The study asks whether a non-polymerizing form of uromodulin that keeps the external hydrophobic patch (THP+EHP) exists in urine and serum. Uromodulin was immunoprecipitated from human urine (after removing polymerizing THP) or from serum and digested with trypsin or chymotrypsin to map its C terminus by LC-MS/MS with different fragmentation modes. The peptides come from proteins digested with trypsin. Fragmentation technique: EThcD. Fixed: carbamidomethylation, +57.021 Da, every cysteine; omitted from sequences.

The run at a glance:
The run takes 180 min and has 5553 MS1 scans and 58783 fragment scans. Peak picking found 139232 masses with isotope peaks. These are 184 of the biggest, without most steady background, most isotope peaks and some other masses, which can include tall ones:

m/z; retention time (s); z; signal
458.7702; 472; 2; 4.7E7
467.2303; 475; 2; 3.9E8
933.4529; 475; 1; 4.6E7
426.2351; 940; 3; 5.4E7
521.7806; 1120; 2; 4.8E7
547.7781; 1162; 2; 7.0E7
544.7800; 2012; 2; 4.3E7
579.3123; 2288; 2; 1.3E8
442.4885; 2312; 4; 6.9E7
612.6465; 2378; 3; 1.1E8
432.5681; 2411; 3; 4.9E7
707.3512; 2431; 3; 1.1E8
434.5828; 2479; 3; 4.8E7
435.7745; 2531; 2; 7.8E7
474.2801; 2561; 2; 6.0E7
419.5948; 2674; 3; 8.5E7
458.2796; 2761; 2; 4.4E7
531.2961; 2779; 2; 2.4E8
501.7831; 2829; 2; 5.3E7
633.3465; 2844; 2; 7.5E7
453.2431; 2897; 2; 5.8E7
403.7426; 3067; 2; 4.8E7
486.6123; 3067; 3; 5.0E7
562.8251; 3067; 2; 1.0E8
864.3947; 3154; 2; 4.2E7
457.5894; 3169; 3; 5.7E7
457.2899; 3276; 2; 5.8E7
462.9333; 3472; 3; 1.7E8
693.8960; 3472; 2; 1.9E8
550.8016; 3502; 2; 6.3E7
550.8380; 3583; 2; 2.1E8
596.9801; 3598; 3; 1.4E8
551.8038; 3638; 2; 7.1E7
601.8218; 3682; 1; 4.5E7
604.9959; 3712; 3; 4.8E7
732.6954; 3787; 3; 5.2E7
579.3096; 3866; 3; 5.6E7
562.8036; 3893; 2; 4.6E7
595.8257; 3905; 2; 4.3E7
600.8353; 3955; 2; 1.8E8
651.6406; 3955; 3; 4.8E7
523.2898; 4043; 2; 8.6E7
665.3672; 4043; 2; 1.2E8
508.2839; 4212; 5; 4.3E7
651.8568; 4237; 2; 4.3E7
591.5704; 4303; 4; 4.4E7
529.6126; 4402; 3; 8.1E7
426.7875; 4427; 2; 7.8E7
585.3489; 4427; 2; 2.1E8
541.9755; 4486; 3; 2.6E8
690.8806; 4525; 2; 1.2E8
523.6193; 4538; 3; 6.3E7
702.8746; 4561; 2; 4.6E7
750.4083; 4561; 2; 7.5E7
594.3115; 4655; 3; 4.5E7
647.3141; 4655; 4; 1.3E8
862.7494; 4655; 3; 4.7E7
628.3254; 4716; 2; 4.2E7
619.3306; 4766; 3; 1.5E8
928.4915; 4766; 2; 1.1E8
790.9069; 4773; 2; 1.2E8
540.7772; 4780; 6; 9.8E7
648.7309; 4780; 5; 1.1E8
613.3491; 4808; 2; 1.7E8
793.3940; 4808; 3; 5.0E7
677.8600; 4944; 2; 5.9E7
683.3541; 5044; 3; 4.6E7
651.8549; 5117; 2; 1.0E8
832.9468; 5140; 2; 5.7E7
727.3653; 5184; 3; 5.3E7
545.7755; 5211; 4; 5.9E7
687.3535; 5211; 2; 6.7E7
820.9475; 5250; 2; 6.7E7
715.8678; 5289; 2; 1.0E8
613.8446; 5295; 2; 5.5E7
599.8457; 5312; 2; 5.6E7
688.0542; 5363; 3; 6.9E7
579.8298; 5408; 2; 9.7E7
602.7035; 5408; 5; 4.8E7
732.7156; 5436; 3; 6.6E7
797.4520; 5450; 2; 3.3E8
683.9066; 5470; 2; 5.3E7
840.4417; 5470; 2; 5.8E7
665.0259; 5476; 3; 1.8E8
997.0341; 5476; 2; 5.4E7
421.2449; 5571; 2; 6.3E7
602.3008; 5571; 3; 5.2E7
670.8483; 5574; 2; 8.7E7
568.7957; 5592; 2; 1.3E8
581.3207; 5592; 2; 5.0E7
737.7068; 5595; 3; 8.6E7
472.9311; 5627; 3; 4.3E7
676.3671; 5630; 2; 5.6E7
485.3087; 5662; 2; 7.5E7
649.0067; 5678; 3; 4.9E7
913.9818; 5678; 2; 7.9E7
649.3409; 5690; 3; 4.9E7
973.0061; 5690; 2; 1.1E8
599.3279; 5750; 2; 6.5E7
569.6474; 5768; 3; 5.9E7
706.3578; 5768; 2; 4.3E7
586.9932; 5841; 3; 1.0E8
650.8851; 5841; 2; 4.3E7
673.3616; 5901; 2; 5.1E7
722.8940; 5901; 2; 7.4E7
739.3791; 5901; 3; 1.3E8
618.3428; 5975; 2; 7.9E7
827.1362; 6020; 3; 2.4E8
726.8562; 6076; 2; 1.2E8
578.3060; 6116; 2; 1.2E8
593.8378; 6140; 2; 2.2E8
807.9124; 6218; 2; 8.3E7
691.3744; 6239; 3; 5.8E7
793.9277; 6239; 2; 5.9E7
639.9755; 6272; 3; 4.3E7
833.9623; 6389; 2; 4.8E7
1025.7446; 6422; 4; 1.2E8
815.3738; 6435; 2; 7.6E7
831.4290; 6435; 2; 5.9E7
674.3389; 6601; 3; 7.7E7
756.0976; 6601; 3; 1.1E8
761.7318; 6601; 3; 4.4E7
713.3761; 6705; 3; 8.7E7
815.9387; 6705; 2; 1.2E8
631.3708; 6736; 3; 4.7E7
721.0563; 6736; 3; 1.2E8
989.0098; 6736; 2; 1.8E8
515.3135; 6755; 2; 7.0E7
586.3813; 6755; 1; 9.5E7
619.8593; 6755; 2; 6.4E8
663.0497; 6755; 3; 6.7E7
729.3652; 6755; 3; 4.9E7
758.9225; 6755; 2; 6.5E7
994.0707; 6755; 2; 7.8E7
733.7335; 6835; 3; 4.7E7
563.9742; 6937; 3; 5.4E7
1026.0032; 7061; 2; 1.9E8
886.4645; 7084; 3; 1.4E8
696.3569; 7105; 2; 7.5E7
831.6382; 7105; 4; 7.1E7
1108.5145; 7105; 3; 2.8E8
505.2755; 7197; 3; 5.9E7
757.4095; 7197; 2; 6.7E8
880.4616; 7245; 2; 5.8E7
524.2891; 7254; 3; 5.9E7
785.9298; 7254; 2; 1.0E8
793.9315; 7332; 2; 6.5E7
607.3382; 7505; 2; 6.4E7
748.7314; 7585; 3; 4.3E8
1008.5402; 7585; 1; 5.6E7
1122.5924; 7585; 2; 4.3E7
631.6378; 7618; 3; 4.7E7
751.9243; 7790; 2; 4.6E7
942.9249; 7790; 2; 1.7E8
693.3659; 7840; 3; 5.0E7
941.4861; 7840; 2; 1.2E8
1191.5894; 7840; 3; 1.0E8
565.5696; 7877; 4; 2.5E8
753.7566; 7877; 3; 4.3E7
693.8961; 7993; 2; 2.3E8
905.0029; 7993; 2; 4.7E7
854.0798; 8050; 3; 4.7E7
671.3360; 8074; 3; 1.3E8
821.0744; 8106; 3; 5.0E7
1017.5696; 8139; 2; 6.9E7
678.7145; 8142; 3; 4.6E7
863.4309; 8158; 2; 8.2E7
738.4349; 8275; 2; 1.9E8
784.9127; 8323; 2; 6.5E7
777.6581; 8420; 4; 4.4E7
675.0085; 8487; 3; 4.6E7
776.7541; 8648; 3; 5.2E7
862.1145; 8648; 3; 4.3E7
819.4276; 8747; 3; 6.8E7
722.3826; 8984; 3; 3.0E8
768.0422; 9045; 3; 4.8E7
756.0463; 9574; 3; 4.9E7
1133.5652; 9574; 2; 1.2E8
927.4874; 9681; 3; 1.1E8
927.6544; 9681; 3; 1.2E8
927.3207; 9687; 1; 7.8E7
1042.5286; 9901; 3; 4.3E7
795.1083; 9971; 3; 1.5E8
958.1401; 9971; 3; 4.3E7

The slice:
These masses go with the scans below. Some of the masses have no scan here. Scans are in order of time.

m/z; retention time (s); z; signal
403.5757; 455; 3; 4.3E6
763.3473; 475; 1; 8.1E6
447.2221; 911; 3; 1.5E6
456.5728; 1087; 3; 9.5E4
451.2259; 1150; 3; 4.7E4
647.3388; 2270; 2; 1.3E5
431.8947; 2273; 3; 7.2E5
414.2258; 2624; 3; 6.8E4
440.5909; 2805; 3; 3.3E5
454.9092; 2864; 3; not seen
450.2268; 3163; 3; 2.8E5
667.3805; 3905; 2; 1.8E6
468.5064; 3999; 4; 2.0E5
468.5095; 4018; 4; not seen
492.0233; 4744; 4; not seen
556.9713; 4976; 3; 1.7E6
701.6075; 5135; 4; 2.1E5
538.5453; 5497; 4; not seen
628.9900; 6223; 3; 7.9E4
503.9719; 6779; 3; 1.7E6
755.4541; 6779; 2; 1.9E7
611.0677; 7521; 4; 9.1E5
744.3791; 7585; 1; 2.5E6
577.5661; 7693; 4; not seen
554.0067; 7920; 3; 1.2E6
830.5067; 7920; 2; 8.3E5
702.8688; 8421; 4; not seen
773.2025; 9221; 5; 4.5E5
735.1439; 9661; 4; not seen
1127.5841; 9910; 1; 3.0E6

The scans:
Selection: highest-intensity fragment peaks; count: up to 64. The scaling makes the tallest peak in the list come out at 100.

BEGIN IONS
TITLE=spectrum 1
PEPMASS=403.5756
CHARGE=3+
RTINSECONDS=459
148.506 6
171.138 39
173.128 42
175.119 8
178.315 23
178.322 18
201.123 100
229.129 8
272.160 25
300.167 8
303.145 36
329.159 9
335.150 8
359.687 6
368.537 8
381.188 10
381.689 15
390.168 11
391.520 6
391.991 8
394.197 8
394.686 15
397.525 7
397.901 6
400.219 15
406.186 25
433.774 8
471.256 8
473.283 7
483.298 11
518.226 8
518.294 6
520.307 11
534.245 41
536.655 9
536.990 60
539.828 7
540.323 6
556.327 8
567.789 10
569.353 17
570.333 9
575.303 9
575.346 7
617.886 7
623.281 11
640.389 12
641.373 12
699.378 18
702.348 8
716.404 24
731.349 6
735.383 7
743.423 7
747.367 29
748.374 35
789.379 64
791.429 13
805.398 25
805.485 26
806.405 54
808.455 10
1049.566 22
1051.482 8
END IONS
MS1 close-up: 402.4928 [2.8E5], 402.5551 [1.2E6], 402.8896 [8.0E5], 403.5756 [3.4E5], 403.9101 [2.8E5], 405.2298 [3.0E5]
Assigned peaks: nothing assigned
Likeliest peptide: no confident match

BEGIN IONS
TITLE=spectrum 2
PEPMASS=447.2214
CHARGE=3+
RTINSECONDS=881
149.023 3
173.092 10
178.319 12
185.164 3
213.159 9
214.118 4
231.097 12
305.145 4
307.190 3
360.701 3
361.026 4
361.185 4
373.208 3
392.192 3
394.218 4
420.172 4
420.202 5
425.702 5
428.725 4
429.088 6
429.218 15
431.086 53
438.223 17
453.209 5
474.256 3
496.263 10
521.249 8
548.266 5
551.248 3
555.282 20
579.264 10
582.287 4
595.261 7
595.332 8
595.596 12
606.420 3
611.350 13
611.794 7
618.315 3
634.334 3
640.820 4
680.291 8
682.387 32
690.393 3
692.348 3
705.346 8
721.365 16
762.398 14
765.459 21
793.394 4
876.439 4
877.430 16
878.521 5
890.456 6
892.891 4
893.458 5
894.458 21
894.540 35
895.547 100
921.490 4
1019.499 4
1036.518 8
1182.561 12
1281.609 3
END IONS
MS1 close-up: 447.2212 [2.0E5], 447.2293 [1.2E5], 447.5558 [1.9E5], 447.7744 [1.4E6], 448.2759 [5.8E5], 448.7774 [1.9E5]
Assigned peaks:
555.282  y9^2+
579.264  z4
692.348  z5
793.394  z6
921.490  z7
1036.518  z8
611.794  z10^2+
231.097  b2
305.145  c3
420.172  c4
548.266  c5
762.398  c7
890.456  c8
1019.499  c9
1182.561  c10
Likeliest peptide: TEGDKTIQEYR
Match probability: 99%

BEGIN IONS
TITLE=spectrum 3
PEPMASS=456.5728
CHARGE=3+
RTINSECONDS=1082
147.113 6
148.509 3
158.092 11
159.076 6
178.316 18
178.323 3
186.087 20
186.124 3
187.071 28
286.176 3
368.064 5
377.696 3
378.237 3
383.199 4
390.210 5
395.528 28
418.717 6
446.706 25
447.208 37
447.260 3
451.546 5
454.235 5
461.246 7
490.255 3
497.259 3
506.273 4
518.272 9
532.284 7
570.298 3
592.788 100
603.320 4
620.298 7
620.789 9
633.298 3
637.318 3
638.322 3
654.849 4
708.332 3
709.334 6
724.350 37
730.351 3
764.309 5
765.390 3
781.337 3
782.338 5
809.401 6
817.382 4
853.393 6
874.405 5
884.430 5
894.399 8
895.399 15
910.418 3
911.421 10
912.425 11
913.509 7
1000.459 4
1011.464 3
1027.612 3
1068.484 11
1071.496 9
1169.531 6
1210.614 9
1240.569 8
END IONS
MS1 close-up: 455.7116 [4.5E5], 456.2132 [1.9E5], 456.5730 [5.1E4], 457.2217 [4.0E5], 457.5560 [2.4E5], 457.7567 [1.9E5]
Assigned peaks:
390.210  y3
461.246  y4
532.284  y5
603.320  y6
765.390  b7
418.717  b8^2+
454.235  b9^2+
1210.614  c12
158.092  y1-17
Likeliest peptide: LHDNTALAAASQR
Match probability: 90%
Likely co-fragmented peptide: GESDEFVK, 2+, precursor 455.71. Ions: y1 147.113, b2 187.071, y5 637.318, y6 724.350, b7 764.309, y7 853.393

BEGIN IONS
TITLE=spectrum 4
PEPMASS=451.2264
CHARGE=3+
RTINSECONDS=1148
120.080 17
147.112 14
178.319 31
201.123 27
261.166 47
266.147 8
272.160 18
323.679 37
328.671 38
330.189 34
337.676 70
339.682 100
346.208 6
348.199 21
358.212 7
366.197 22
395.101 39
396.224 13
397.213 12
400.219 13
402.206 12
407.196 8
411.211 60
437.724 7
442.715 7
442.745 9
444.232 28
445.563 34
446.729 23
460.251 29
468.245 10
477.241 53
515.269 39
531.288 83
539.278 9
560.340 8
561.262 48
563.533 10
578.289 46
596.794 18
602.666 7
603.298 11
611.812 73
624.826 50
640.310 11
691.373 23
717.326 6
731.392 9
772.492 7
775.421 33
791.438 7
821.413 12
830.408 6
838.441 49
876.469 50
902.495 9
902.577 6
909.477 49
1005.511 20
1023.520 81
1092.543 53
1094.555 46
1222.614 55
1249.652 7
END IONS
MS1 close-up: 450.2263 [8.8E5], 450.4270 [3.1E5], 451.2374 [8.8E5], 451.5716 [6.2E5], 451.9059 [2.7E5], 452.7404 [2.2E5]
Assigned peaks:
147.112  y1
468.245  y4
539.278  y5
407.196  b7^2+
442.715  b8^2+
717.326  c6
830.408  c7
120.080  immonium F
Likeliest peptide: RNQGEDLAFSSK
Match probability: 85%
Likely co-fragmented peptide: SRSETLFANAQK, 3+, precursor 451.24. Ions: y3 346.208, y4 460.251, y5 531.288, b5 561.262, y7 791.438, b7 821.413

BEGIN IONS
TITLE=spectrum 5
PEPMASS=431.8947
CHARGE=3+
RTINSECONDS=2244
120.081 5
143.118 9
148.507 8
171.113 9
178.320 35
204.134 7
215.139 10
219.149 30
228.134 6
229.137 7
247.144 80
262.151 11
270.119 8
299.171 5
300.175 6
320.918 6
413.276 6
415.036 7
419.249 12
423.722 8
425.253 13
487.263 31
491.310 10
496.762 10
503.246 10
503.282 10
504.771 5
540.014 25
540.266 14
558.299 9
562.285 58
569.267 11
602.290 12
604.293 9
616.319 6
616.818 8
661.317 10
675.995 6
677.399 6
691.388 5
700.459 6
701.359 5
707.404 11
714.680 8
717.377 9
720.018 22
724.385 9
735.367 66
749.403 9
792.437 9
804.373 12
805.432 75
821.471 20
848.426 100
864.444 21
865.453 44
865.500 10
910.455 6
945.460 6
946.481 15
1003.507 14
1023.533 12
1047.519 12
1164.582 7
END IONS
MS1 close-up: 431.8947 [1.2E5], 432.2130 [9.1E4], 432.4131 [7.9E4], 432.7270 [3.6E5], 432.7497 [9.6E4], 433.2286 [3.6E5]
Assigned peaks:
707.404  y6
504.771  y9^2+
562.285  y10^2+
691.388  z6
792.437  z7
496.762  z9^2+
171.113  b2
503.246  c5
604.293  c6
1164.582  c11
143.118  a2
120.081  immonium F
Likeliest peptide: LGDEATFQTLAK
Match probability: 90%

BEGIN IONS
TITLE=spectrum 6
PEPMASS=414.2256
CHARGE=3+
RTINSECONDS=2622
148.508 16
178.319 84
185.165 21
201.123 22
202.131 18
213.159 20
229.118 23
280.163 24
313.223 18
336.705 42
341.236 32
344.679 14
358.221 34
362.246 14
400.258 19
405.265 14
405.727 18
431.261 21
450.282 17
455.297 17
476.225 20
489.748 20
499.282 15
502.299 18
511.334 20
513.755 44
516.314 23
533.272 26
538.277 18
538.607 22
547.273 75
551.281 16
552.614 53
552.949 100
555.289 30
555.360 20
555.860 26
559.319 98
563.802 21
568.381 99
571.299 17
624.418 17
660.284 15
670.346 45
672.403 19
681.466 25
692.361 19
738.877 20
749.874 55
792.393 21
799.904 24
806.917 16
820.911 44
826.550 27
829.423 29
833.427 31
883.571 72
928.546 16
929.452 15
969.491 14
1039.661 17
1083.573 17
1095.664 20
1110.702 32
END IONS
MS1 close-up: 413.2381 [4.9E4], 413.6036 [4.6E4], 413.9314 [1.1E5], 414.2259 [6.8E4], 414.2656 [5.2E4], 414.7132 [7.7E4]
Assigned peaks: nothing assigned
Likeliest peptide: no confident match
Some peaks fit a peptide that may have been co-isolated: KNVLIIGAGGVAK, 3+, precursor 413.93. Ions: y5 431.261, b4 455.297, y6 502.299, y7 559.319, b5 568.381, y8 672.403, b6 681.466

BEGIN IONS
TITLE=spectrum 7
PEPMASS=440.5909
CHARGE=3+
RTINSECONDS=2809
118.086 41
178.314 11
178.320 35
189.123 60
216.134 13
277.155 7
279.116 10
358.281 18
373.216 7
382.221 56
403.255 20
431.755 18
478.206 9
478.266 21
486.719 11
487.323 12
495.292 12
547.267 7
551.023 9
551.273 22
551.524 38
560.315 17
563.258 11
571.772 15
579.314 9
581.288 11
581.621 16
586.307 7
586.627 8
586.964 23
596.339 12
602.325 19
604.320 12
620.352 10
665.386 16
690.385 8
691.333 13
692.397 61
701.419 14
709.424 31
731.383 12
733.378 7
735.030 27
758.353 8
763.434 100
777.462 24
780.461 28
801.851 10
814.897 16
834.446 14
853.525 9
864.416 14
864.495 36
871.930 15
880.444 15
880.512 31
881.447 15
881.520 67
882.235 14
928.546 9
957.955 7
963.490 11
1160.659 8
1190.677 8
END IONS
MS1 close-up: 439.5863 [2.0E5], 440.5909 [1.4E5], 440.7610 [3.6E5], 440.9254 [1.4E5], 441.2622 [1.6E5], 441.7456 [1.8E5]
Assigned peaks:
620.352  z5
834.446  z7
963.490  z8
358.281  c3
487.323  c4
701.419  c6
928.546  c8
1190.677  c10
Likeliest peptide: VLKEDVQVYVK
Match probability: 90%

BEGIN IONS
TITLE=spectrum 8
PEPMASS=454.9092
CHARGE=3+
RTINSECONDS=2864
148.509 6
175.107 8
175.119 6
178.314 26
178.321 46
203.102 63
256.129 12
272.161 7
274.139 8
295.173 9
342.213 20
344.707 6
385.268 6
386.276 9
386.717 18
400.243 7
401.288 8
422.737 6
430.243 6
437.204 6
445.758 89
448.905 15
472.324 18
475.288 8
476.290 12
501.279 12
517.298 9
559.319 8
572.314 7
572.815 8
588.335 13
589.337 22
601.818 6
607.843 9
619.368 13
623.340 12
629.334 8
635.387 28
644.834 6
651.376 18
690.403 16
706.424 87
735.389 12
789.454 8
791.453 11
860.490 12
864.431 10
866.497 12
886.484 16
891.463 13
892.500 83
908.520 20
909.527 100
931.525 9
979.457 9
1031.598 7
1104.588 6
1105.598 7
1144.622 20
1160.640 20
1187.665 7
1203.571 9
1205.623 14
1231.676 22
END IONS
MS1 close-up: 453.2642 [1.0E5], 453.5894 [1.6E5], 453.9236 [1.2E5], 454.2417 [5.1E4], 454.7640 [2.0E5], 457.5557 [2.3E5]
Assigned peaks:
175.119  y1
401.288  y3
385.268  z3
629.334  z5
886.484  z7
1104.588  z9
735.389  c6
864.431  c7
979.457  c8
1205.623  c10
386.276  z3+1
1105.598  z9+1
448.905  precursor-18^3+
Likeliest peptide: QNAFTREDLLR
Match probability: 90%

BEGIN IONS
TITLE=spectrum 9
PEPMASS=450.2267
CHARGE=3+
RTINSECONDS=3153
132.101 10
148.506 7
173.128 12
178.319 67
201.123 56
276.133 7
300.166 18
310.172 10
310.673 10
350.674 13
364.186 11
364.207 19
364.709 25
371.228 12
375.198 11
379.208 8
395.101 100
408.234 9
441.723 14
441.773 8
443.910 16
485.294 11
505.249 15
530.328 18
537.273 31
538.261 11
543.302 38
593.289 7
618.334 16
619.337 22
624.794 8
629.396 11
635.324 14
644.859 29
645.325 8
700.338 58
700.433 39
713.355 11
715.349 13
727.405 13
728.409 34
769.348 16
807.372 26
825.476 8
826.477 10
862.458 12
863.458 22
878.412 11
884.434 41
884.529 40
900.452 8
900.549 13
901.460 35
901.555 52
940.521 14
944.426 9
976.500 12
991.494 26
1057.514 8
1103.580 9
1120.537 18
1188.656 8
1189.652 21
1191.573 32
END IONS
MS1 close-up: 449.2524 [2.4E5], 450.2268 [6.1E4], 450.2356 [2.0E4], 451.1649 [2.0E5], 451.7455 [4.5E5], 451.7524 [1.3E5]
Assigned peaks:
375.198  y3
537.273  y9^2+
635.324  z5
807.372  z7
944.426  z8
1057.514  z9
593.289  z10^2+
276.133  b2
543.302  c4
715.349  c6
878.412  c7
991.494  c8
1120.537  c9
1191.573  c10
Likeliest peptide: FQLHDGYIEAR
Match probability: 99%

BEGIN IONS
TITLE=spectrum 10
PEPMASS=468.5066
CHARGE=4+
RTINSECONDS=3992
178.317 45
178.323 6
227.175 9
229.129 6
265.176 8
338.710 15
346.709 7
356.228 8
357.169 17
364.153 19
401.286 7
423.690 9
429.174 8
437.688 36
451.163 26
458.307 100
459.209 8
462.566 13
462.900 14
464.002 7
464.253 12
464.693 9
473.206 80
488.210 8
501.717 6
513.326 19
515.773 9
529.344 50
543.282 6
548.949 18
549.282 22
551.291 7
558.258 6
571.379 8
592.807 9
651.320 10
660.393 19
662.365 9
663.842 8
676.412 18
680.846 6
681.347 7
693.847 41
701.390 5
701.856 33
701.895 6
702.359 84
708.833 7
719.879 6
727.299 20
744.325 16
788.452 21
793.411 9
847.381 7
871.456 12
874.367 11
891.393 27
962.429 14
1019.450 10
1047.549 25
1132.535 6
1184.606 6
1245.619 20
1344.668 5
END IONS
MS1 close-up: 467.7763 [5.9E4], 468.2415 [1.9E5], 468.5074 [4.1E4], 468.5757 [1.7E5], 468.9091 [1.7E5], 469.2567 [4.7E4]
Assigned peaks:
515.773  y8^2+
551.291  y9^2+
548.949  y14^3+
464.253  z7^2+
543.282  z9^2+
651.320  z11^2+
708.833  z12^2+
227.175  b2
571.379  c5
662.365  c12^2+
719.879  c13^2+
793.411  c14^2+
871.456  c15^2+
1184.606  y10-18
592.807  y10-18^2+
702.359  b13-18^2+
464.002  precursor-18^4+
549.282  y14^3+ M+1
Likeliest peptide: ILIVDDTASIHQDFRK
Match probability: 70%
Other contenders: LLIVDDTASIHQDFRK (25%)

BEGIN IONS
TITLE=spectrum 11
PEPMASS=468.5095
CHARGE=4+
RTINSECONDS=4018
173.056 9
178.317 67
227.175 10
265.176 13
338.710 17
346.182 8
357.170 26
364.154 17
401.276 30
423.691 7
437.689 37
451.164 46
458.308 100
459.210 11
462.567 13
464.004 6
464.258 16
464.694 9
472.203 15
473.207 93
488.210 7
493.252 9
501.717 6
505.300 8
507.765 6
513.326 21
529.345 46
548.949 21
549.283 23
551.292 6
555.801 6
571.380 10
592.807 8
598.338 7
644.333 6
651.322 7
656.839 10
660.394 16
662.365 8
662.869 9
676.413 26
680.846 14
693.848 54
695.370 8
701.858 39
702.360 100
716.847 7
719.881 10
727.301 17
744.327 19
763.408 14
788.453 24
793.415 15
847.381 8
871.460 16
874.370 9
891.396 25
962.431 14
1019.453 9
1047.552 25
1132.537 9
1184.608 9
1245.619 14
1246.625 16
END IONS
Assigned peaks:
551.292  y9^2+
716.847  y12^2+
548.949  y14^3+
549.283  z4
507.765  z8^2+
651.322  z11^2+
227.175  b2
571.380  c5
598.338  c11^2+
662.365  c12^2+
719.881  c13^2+
793.415  c14^2+
871.460  c15^2+
1184.608  y10-18
592.807  y10-18^2+
702.360  b13-18^2+
464.004  precursor-18^4+
662.869  c12^2+ M+1
Likeliest peptide: ILIVDDTASIHQDFRK
Match probability: 65%
Other contenders: LLIVDDTASIHQDFRK (25%)

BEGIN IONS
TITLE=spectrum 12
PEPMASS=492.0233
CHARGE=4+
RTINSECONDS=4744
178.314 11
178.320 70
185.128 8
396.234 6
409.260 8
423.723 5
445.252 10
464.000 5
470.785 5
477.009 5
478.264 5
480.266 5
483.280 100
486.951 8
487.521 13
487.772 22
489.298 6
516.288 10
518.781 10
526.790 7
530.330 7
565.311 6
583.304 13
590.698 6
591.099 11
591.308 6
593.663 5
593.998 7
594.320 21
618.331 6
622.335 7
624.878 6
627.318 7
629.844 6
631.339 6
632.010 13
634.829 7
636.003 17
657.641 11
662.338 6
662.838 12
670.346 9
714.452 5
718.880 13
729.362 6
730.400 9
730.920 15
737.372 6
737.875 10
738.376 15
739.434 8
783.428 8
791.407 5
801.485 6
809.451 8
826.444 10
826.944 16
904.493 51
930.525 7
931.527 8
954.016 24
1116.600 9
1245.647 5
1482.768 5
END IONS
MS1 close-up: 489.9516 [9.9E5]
Assigned peaks:
526.790  y8^2+
591.308  y9^2+
634.829  y10^2+
670.346  y11^2+
783.428  y13^2+
565.311  y14^3+
594.320  y15^3+
518.781  z8^2+
583.304  z9^2+
662.338  z11^2+
718.880  z12^2+
185.128  b2
530.330  c5
714.452  c7
801.485  c8
930.525  c9
1116.600  c10
1245.647  c11
826.444  c15^2+
904.493  c16^2+
487.521  precursor-18^4+
487.772  precursor-18^4+ M+1
826.944  c15^2+ M+1
931.527  c9 M+1
Likeliest peptide: LASQLLASEWEVHGLRR
Match probability: 99%

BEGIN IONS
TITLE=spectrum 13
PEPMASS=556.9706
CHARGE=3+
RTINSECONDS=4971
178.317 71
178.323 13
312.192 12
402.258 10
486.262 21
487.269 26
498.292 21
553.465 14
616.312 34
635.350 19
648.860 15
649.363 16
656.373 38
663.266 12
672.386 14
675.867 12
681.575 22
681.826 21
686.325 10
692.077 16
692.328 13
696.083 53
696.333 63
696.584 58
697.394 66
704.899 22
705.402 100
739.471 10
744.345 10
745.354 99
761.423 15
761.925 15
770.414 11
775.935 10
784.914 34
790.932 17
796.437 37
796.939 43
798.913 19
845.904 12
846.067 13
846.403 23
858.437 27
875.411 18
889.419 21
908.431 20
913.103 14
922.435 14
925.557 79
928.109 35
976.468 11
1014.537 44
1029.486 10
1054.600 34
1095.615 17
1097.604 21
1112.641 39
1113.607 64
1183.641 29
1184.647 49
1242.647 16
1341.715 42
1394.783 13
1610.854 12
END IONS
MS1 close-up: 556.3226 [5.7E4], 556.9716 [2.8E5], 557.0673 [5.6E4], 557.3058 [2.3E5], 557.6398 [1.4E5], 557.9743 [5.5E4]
Assigned peaks:
672.386  y6
648.860  y11^2+
705.402  y12^2+
656.373  z6
925.557  z8
1054.600  z9
1183.641  z10
697.394  z12^2+
761.423  z13^2+
487.269  c4
616.312  c5
745.354  c6
858.437  c7
1014.537  c8
1113.607  c9
1242.647  c10
1341.715  c11
770.414  c13^2+
1184.647  z10+1
1394.783  z12+1
486.262  c4-1
744.345  c6-1
649.363  y11^2+ M+1
761.925  z13^2+ M+1
Likeliest peptide: MQLPEELRVEVTPK
Match probability: 99%

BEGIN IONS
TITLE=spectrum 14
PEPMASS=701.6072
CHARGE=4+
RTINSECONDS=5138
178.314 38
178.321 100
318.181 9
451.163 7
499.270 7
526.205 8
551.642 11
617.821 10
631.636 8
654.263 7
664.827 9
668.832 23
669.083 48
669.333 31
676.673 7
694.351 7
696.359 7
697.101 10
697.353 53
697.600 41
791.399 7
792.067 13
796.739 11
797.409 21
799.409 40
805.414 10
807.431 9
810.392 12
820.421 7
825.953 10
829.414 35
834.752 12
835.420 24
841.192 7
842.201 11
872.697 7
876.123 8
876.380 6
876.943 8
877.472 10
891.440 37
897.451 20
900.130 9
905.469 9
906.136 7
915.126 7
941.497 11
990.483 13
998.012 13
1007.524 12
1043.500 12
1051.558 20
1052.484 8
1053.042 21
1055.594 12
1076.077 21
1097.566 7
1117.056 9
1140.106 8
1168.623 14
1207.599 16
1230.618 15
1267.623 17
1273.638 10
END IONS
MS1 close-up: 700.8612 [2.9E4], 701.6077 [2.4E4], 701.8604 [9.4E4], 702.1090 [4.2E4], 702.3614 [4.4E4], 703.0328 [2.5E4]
Assigned peaks: nothing assigned
Likeliest peptide: not identified

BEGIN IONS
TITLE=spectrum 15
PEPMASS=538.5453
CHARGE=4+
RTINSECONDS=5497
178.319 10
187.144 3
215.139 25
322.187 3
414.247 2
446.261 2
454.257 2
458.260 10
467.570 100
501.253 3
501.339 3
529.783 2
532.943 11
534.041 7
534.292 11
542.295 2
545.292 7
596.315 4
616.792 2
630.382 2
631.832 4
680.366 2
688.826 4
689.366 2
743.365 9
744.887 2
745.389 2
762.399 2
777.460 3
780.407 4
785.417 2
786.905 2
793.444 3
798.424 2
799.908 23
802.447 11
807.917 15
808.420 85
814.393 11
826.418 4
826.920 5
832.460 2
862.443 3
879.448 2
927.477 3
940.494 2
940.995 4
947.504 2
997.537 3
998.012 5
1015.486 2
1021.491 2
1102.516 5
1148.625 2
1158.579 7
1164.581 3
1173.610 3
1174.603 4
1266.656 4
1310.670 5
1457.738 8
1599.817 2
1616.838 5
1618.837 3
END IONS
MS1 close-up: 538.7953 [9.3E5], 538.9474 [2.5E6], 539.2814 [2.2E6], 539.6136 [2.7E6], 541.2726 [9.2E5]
Assigned peaks:
446.261  y8^2+
596.315  y11^2+
631.832  y12^2+
680.366  z13^2+
826.418  z15^2+
501.339  c4
630.382  c5
793.444  c6
1148.625  c10
744.887  c13^2+
997.537  c18^2+
1173.610  y11-18
1174.603  y11-17
215.139  a2
534.041  precursor-18^4+
534.292  precursor-17^4+
745.389  c13^2+ M+1
826.920  z15^2+ M+1
Likeliest peptide: ELLKEYLAGNEPNLAHLAR
Match probability: 98%

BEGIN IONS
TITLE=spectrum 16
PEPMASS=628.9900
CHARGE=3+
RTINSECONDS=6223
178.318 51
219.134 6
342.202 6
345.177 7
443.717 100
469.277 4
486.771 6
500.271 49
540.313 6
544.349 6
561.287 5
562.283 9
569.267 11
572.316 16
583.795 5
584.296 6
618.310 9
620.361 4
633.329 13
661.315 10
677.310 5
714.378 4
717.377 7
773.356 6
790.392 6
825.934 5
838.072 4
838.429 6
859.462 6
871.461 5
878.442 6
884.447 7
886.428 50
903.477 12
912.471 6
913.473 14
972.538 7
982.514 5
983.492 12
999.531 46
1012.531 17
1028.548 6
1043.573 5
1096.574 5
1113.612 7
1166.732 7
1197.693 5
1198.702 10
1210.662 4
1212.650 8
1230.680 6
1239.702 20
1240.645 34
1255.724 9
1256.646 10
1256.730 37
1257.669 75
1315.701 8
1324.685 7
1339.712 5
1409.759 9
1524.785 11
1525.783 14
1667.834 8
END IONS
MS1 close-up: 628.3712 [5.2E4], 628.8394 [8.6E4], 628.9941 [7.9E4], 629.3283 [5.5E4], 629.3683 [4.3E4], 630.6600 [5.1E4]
Assigned peaks:
661.315  y7
886.428  y9
443.717  y9^2+
983.492  z10
1324.685  z13
884.447  z17^2+
999.531  b9
562.283  c5
677.310  c6
790.392  c7
903.477  c8
1113.612  c10
1409.759  c13
1524.785  c14
219.134  z2+1
1210.662  z12+1
982.514  b9-17
1667.834  c16-1
342.202  int. DLL
1525.783  c14 M+1
Likeliest peptide: TTNIDDLLIPQPADSGSK
Match probability: 99%

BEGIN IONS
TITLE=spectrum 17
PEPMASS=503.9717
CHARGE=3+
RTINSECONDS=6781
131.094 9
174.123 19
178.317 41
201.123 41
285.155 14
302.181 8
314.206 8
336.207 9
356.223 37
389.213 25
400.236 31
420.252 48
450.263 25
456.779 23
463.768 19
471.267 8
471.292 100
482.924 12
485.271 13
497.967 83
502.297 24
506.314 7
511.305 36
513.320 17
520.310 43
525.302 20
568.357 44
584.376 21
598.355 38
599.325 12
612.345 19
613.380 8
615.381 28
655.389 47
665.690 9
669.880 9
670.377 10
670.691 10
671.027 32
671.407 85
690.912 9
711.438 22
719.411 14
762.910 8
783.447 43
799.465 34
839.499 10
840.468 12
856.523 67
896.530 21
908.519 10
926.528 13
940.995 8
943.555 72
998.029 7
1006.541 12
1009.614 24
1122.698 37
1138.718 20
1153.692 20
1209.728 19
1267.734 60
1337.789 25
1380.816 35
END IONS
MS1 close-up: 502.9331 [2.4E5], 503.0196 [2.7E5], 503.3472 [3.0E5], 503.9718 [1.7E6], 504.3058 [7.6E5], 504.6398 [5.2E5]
Assigned peaks:
471.292  y4
584.376  y5
671.407  y6
336.207  y6^2+
799.465  y7
400.236  y7^2+
456.779  y8^2+
513.320  y9^2+
1138.718  y10
613.380  y11^2+
131.094  z1
568.357  z5
655.389  z6
783.447  z7
896.530  z8
1009.614  z9
1122.698  z10
1209.728  z11
1337.789  z12
285.155  b3
485.271  b5
598.355  b6
711.438  b7
839.499  b8
926.528  b9
174.123  c2
302.181  c3
389.213  c4
502.297  c5
615.381  c6
856.523  c8
943.555  c9
1153.692  c11
1267.734  c12
1380.816  c13
908.519  b9-18
497.967  precursor-18^3+
201.123  int. SL
314.206  int. SLL
Likeliest peptide: VGQSLLLQSLPNLK
Match probability: 99%

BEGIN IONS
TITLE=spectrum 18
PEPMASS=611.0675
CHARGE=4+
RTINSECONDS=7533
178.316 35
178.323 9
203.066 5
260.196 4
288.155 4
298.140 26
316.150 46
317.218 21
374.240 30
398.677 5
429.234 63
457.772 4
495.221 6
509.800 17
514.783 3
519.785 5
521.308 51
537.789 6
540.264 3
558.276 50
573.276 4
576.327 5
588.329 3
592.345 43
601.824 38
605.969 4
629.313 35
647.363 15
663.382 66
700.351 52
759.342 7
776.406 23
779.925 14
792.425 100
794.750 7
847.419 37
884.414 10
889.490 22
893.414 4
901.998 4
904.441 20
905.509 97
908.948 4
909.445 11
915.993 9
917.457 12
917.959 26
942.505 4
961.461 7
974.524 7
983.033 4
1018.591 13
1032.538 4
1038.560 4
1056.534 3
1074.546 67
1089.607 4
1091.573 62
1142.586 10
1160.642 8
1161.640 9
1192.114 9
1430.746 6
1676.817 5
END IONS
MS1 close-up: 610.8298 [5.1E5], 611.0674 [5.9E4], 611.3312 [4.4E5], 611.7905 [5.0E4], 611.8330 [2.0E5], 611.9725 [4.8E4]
Assigned peaks:
601.824  y11^2+
514.783  z9^2+
1430.746  z13
779.925  z14^2+
974.524  z17^2+
495.221  c5
884.414  c8
1142.586  c21^2+
Likeliest peptide: AGAYDFLEKPFASDALLDSVRR
Match probability: 90%
Likely co-fragmented peptide: DSILEAAFGGIK, 2+, precursor 610.83. Ions: b2 203.066, y2 260.196, b3 316.150, y3 317.218, y4 374.240, b4 429.234, y5 521.308, b5 558.276, y6 592.345, b6 629.313, y7 663.382, b7 700.351, y8 792.425, b8 847.419, b9 904.441, y9 905.509, b10 961.461, y10 1018.591, b11 1074.546

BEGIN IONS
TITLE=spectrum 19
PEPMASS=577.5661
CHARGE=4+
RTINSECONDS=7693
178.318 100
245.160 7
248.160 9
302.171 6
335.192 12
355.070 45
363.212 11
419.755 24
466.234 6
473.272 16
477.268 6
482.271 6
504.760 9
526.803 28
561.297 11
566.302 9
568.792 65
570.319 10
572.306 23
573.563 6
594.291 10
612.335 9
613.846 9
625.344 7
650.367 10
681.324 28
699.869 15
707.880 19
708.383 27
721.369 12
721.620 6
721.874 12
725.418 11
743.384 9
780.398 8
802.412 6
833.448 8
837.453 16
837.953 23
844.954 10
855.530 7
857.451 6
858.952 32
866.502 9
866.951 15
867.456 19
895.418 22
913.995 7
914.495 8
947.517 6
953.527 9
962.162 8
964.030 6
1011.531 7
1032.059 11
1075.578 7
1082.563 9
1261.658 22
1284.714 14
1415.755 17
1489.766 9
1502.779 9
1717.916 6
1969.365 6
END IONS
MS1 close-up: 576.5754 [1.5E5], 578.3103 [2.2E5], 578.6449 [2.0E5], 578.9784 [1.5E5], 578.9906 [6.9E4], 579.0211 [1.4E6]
Assigned peaks:
650.367  y11^2+
707.880  y12^2+
613.846  z10^2+
699.869  z12^2+
857.451  z15^2+
913.995  z16^2+
1032.059  z18^2+
504.760  b9^2+
482.271  c4
1082.563  c10
833.448  c15^2+
1011.531  c18^2+
1075.578  c19^2+
1284.714  z11+1
708.383  y12^2+ M+1
914.495  z16^2+ M+1
Likeliest peptide: VEHVLAMLDGEIDLLQVEKR
Match probability: 90%
Likely co-fragmented peptide: LNDLGVIIDVSQMSTK, 3+, precursor 578.31. Ions: y2 248.160, y3 335.192, y4 466.234, y5 594.291, b6 612.335, y6 681.324, b7 725.418, y8 895.418, b9 953.527

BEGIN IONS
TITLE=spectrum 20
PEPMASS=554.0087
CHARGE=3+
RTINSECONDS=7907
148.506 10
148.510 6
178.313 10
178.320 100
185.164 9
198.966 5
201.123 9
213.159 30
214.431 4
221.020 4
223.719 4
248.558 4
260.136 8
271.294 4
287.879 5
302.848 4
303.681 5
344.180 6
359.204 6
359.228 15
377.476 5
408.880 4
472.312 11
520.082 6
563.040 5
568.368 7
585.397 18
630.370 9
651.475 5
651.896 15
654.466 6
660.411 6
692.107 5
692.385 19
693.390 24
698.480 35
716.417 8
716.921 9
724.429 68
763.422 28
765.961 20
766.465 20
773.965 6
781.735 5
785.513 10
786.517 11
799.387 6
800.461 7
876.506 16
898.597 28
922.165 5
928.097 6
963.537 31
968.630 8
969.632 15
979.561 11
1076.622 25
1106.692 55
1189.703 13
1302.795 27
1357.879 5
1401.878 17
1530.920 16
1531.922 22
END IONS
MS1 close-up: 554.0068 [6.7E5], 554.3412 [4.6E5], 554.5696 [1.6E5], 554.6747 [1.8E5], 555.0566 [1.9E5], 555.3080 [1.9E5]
Assigned peaks:
979.561  y9
724.429  y13^2+
773.965  y14^2+
260.136  z2
359.204  z3
692.385  z6
763.422  z7
876.506  z8
963.537  z9
1076.622  z10
1189.703  z11
651.896  z12^2+
716.417  z13^2+
213.159  b2
568.368  b5
359.228  c3
472.312  c4
585.397  c5
698.480  c6
785.513  c7
898.597  c8
969.632  c9
1106.692  c10
1401.878  c13
1530.920  c14
765.961  c14^2+
693.390  z6+1
968.630  c9-1
185.164  a2
201.123  int. LS
716.921  z13^2+ M+1
766.465  c14^2+ M+1
1531.922  c14 M+1
Likeliest peptide: IVELLLSIAHVPVEK
Match probability: 99%

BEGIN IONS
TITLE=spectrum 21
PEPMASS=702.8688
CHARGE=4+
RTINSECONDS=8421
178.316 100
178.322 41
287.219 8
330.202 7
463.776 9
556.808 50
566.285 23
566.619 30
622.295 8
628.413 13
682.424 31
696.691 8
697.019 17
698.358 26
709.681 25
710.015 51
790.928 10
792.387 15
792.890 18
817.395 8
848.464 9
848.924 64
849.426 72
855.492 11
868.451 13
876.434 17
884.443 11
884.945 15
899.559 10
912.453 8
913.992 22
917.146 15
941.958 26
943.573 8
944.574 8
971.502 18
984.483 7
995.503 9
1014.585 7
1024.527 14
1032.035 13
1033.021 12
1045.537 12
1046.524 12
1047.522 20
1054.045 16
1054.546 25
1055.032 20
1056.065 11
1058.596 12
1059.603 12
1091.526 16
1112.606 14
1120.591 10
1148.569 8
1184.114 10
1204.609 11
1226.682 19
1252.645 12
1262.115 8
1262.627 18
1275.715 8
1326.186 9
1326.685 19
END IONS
Assigned peaks:
848.924  y14^2+
566.285  y14^3+
884.443  y15^2+
941.958  y16^2+
709.681  y18^3+
868.451  z7
792.387  z13^2+
876.434  z15^2+
1091.526  z19^2+
1204.609  z21^2+
1262.115  z22^2+
682.424  b6
463.776  b8^2+
1112.606  b10
556.808  b10^2+
1055.032  b19^2+
287.219  c2
628.413  c5
943.573  c8
1058.596  c9
1226.682  c11
790.928  c14^2+
913.992  c16^2+
971.502  c17^2+
1184.114  c21^2+
1252.645  c22^2+
1326.186  c23^2+
984.483  z8+1
1046.524  b19-17^2+
698.358  precursor-18^4+
566.619  y14^3+ M+1
710.015  y18^3+ M+1
792.890  z13^2+ M+1
849.426  y14^2+ M+1
884.945  y15^2+ M+1
944.574  c8 M+1
1059.603  c9 M+1
1262.627  z22^2+ M+1
1326.685  c23^2+ M+1
Likeliest peptide: LRDLLAPFDAPEPQVFDSPLQHFR
Match probability: 99%

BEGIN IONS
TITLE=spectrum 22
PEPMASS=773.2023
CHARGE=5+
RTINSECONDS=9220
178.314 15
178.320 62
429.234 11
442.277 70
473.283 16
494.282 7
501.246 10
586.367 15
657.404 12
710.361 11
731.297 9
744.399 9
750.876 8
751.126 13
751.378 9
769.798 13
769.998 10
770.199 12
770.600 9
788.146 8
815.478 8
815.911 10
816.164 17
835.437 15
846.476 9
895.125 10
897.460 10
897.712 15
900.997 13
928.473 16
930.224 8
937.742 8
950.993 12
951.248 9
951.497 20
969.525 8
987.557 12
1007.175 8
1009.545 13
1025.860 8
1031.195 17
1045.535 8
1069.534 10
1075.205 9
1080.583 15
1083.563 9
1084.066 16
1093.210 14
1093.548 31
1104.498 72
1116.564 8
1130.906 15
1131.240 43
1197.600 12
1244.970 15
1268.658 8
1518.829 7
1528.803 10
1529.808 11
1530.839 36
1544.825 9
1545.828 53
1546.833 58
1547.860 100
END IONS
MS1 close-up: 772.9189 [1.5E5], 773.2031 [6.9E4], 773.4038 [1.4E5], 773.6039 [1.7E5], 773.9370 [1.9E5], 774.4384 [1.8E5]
Assigned peaks:
835.437  y14^2+
1009.545  z8
1080.583  z9
1031.195  z28^3+
1069.534  z29^3+
1130.906  z31^3+
1197.600  z33^3+
1268.658  b24^2+
473.283  c4
586.367  c5
657.404  c6
987.557  c9
494.282  c9^2+
928.473  c26^3+
1131.240  c31^3+
1244.970  c34^3+
769.798  precursor-17^5+
769.998  precursor-17^5+ M+1
770.199  precursor-17^5+ M+2
Likeliest peptide: RVAELADSKDVDGIVITHGTDTLEETAYFLNLVEK
Match probability: 90%

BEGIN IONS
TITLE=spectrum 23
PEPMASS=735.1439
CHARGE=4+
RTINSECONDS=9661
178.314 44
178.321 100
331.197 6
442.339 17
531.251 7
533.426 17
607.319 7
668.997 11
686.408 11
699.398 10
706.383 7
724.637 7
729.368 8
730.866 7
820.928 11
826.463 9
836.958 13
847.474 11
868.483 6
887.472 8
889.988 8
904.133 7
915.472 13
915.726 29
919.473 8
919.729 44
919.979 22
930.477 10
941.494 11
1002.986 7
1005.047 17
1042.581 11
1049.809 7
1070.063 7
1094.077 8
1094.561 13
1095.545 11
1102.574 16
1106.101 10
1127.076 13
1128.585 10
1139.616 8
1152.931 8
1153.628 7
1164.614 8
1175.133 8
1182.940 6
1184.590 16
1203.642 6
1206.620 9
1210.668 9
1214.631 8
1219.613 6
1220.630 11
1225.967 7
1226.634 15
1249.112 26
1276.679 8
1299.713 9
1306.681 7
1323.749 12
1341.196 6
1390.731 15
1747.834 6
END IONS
Assigned peaks:
607.319  y5
1219.613  y10
1005.047  z18^2+
1127.076  z20^2+
1184.590  z21^2+
1249.112  z22^2+
941.494  z25^3+
442.339  c4
686.408  c6
930.477  c8
1299.713  c12
868.483  c16^2+
1106.101  c20^2+
1276.679  c23^2+
1341.196  c24^2+
1390.731  c25^2+
729.368  z6+1
Likeliest peptide: VLLVEDDEKLAGLVSHFLSQHGFEVR
Match probability: 99%

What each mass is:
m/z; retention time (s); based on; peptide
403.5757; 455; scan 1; unknown
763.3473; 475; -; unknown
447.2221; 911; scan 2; TEGDKTIQEYR
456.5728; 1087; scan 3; LHDNTALAAASQR
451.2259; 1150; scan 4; RNQGEDLAFSSK
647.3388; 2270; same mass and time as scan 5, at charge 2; LGDEATFQTLAK
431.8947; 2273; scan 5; LGDEATFQTLAK
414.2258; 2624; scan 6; unknown
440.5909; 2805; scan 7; VLKEDVQVYVK
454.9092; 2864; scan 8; QNAFTREDLLR
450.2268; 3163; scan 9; FQLHDGYIEAR
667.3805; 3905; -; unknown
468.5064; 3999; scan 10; ILIVDDTASIHQDFRK (I or L uncertain)
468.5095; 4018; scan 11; ILIVDDTASIHQDFRK (I or L uncertain)
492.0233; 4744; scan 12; LASQLLASEWEVHGLRR
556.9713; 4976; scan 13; MQLPEELRVEVTPK
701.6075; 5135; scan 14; unknown
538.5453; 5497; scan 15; ELLKEYLAGNEPNLAHLAR
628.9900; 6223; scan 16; TTNIDDLLIPQPADSGSK
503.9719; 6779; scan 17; VGQSLLLQSLPNLK
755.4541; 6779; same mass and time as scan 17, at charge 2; VGQSLLLQSLPNLK
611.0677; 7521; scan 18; AGAYDFLEKPFASDALLDSVRR
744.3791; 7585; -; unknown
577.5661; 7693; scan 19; VEHVLAMLDGEIDLLQVEKR
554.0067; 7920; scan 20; IVELLLSIAHVPVEK
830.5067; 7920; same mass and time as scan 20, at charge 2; IVELLLSIAHVPVEK
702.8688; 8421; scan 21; LRDLLAPFDAPEPQVFDSPLQHFR
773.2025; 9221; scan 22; RVAELADSKDVDGIVITHGTDTLEETAYFLNLVEK
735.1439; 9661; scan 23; VLLVEDDEKLAGLVSHFLSQHGFEVR
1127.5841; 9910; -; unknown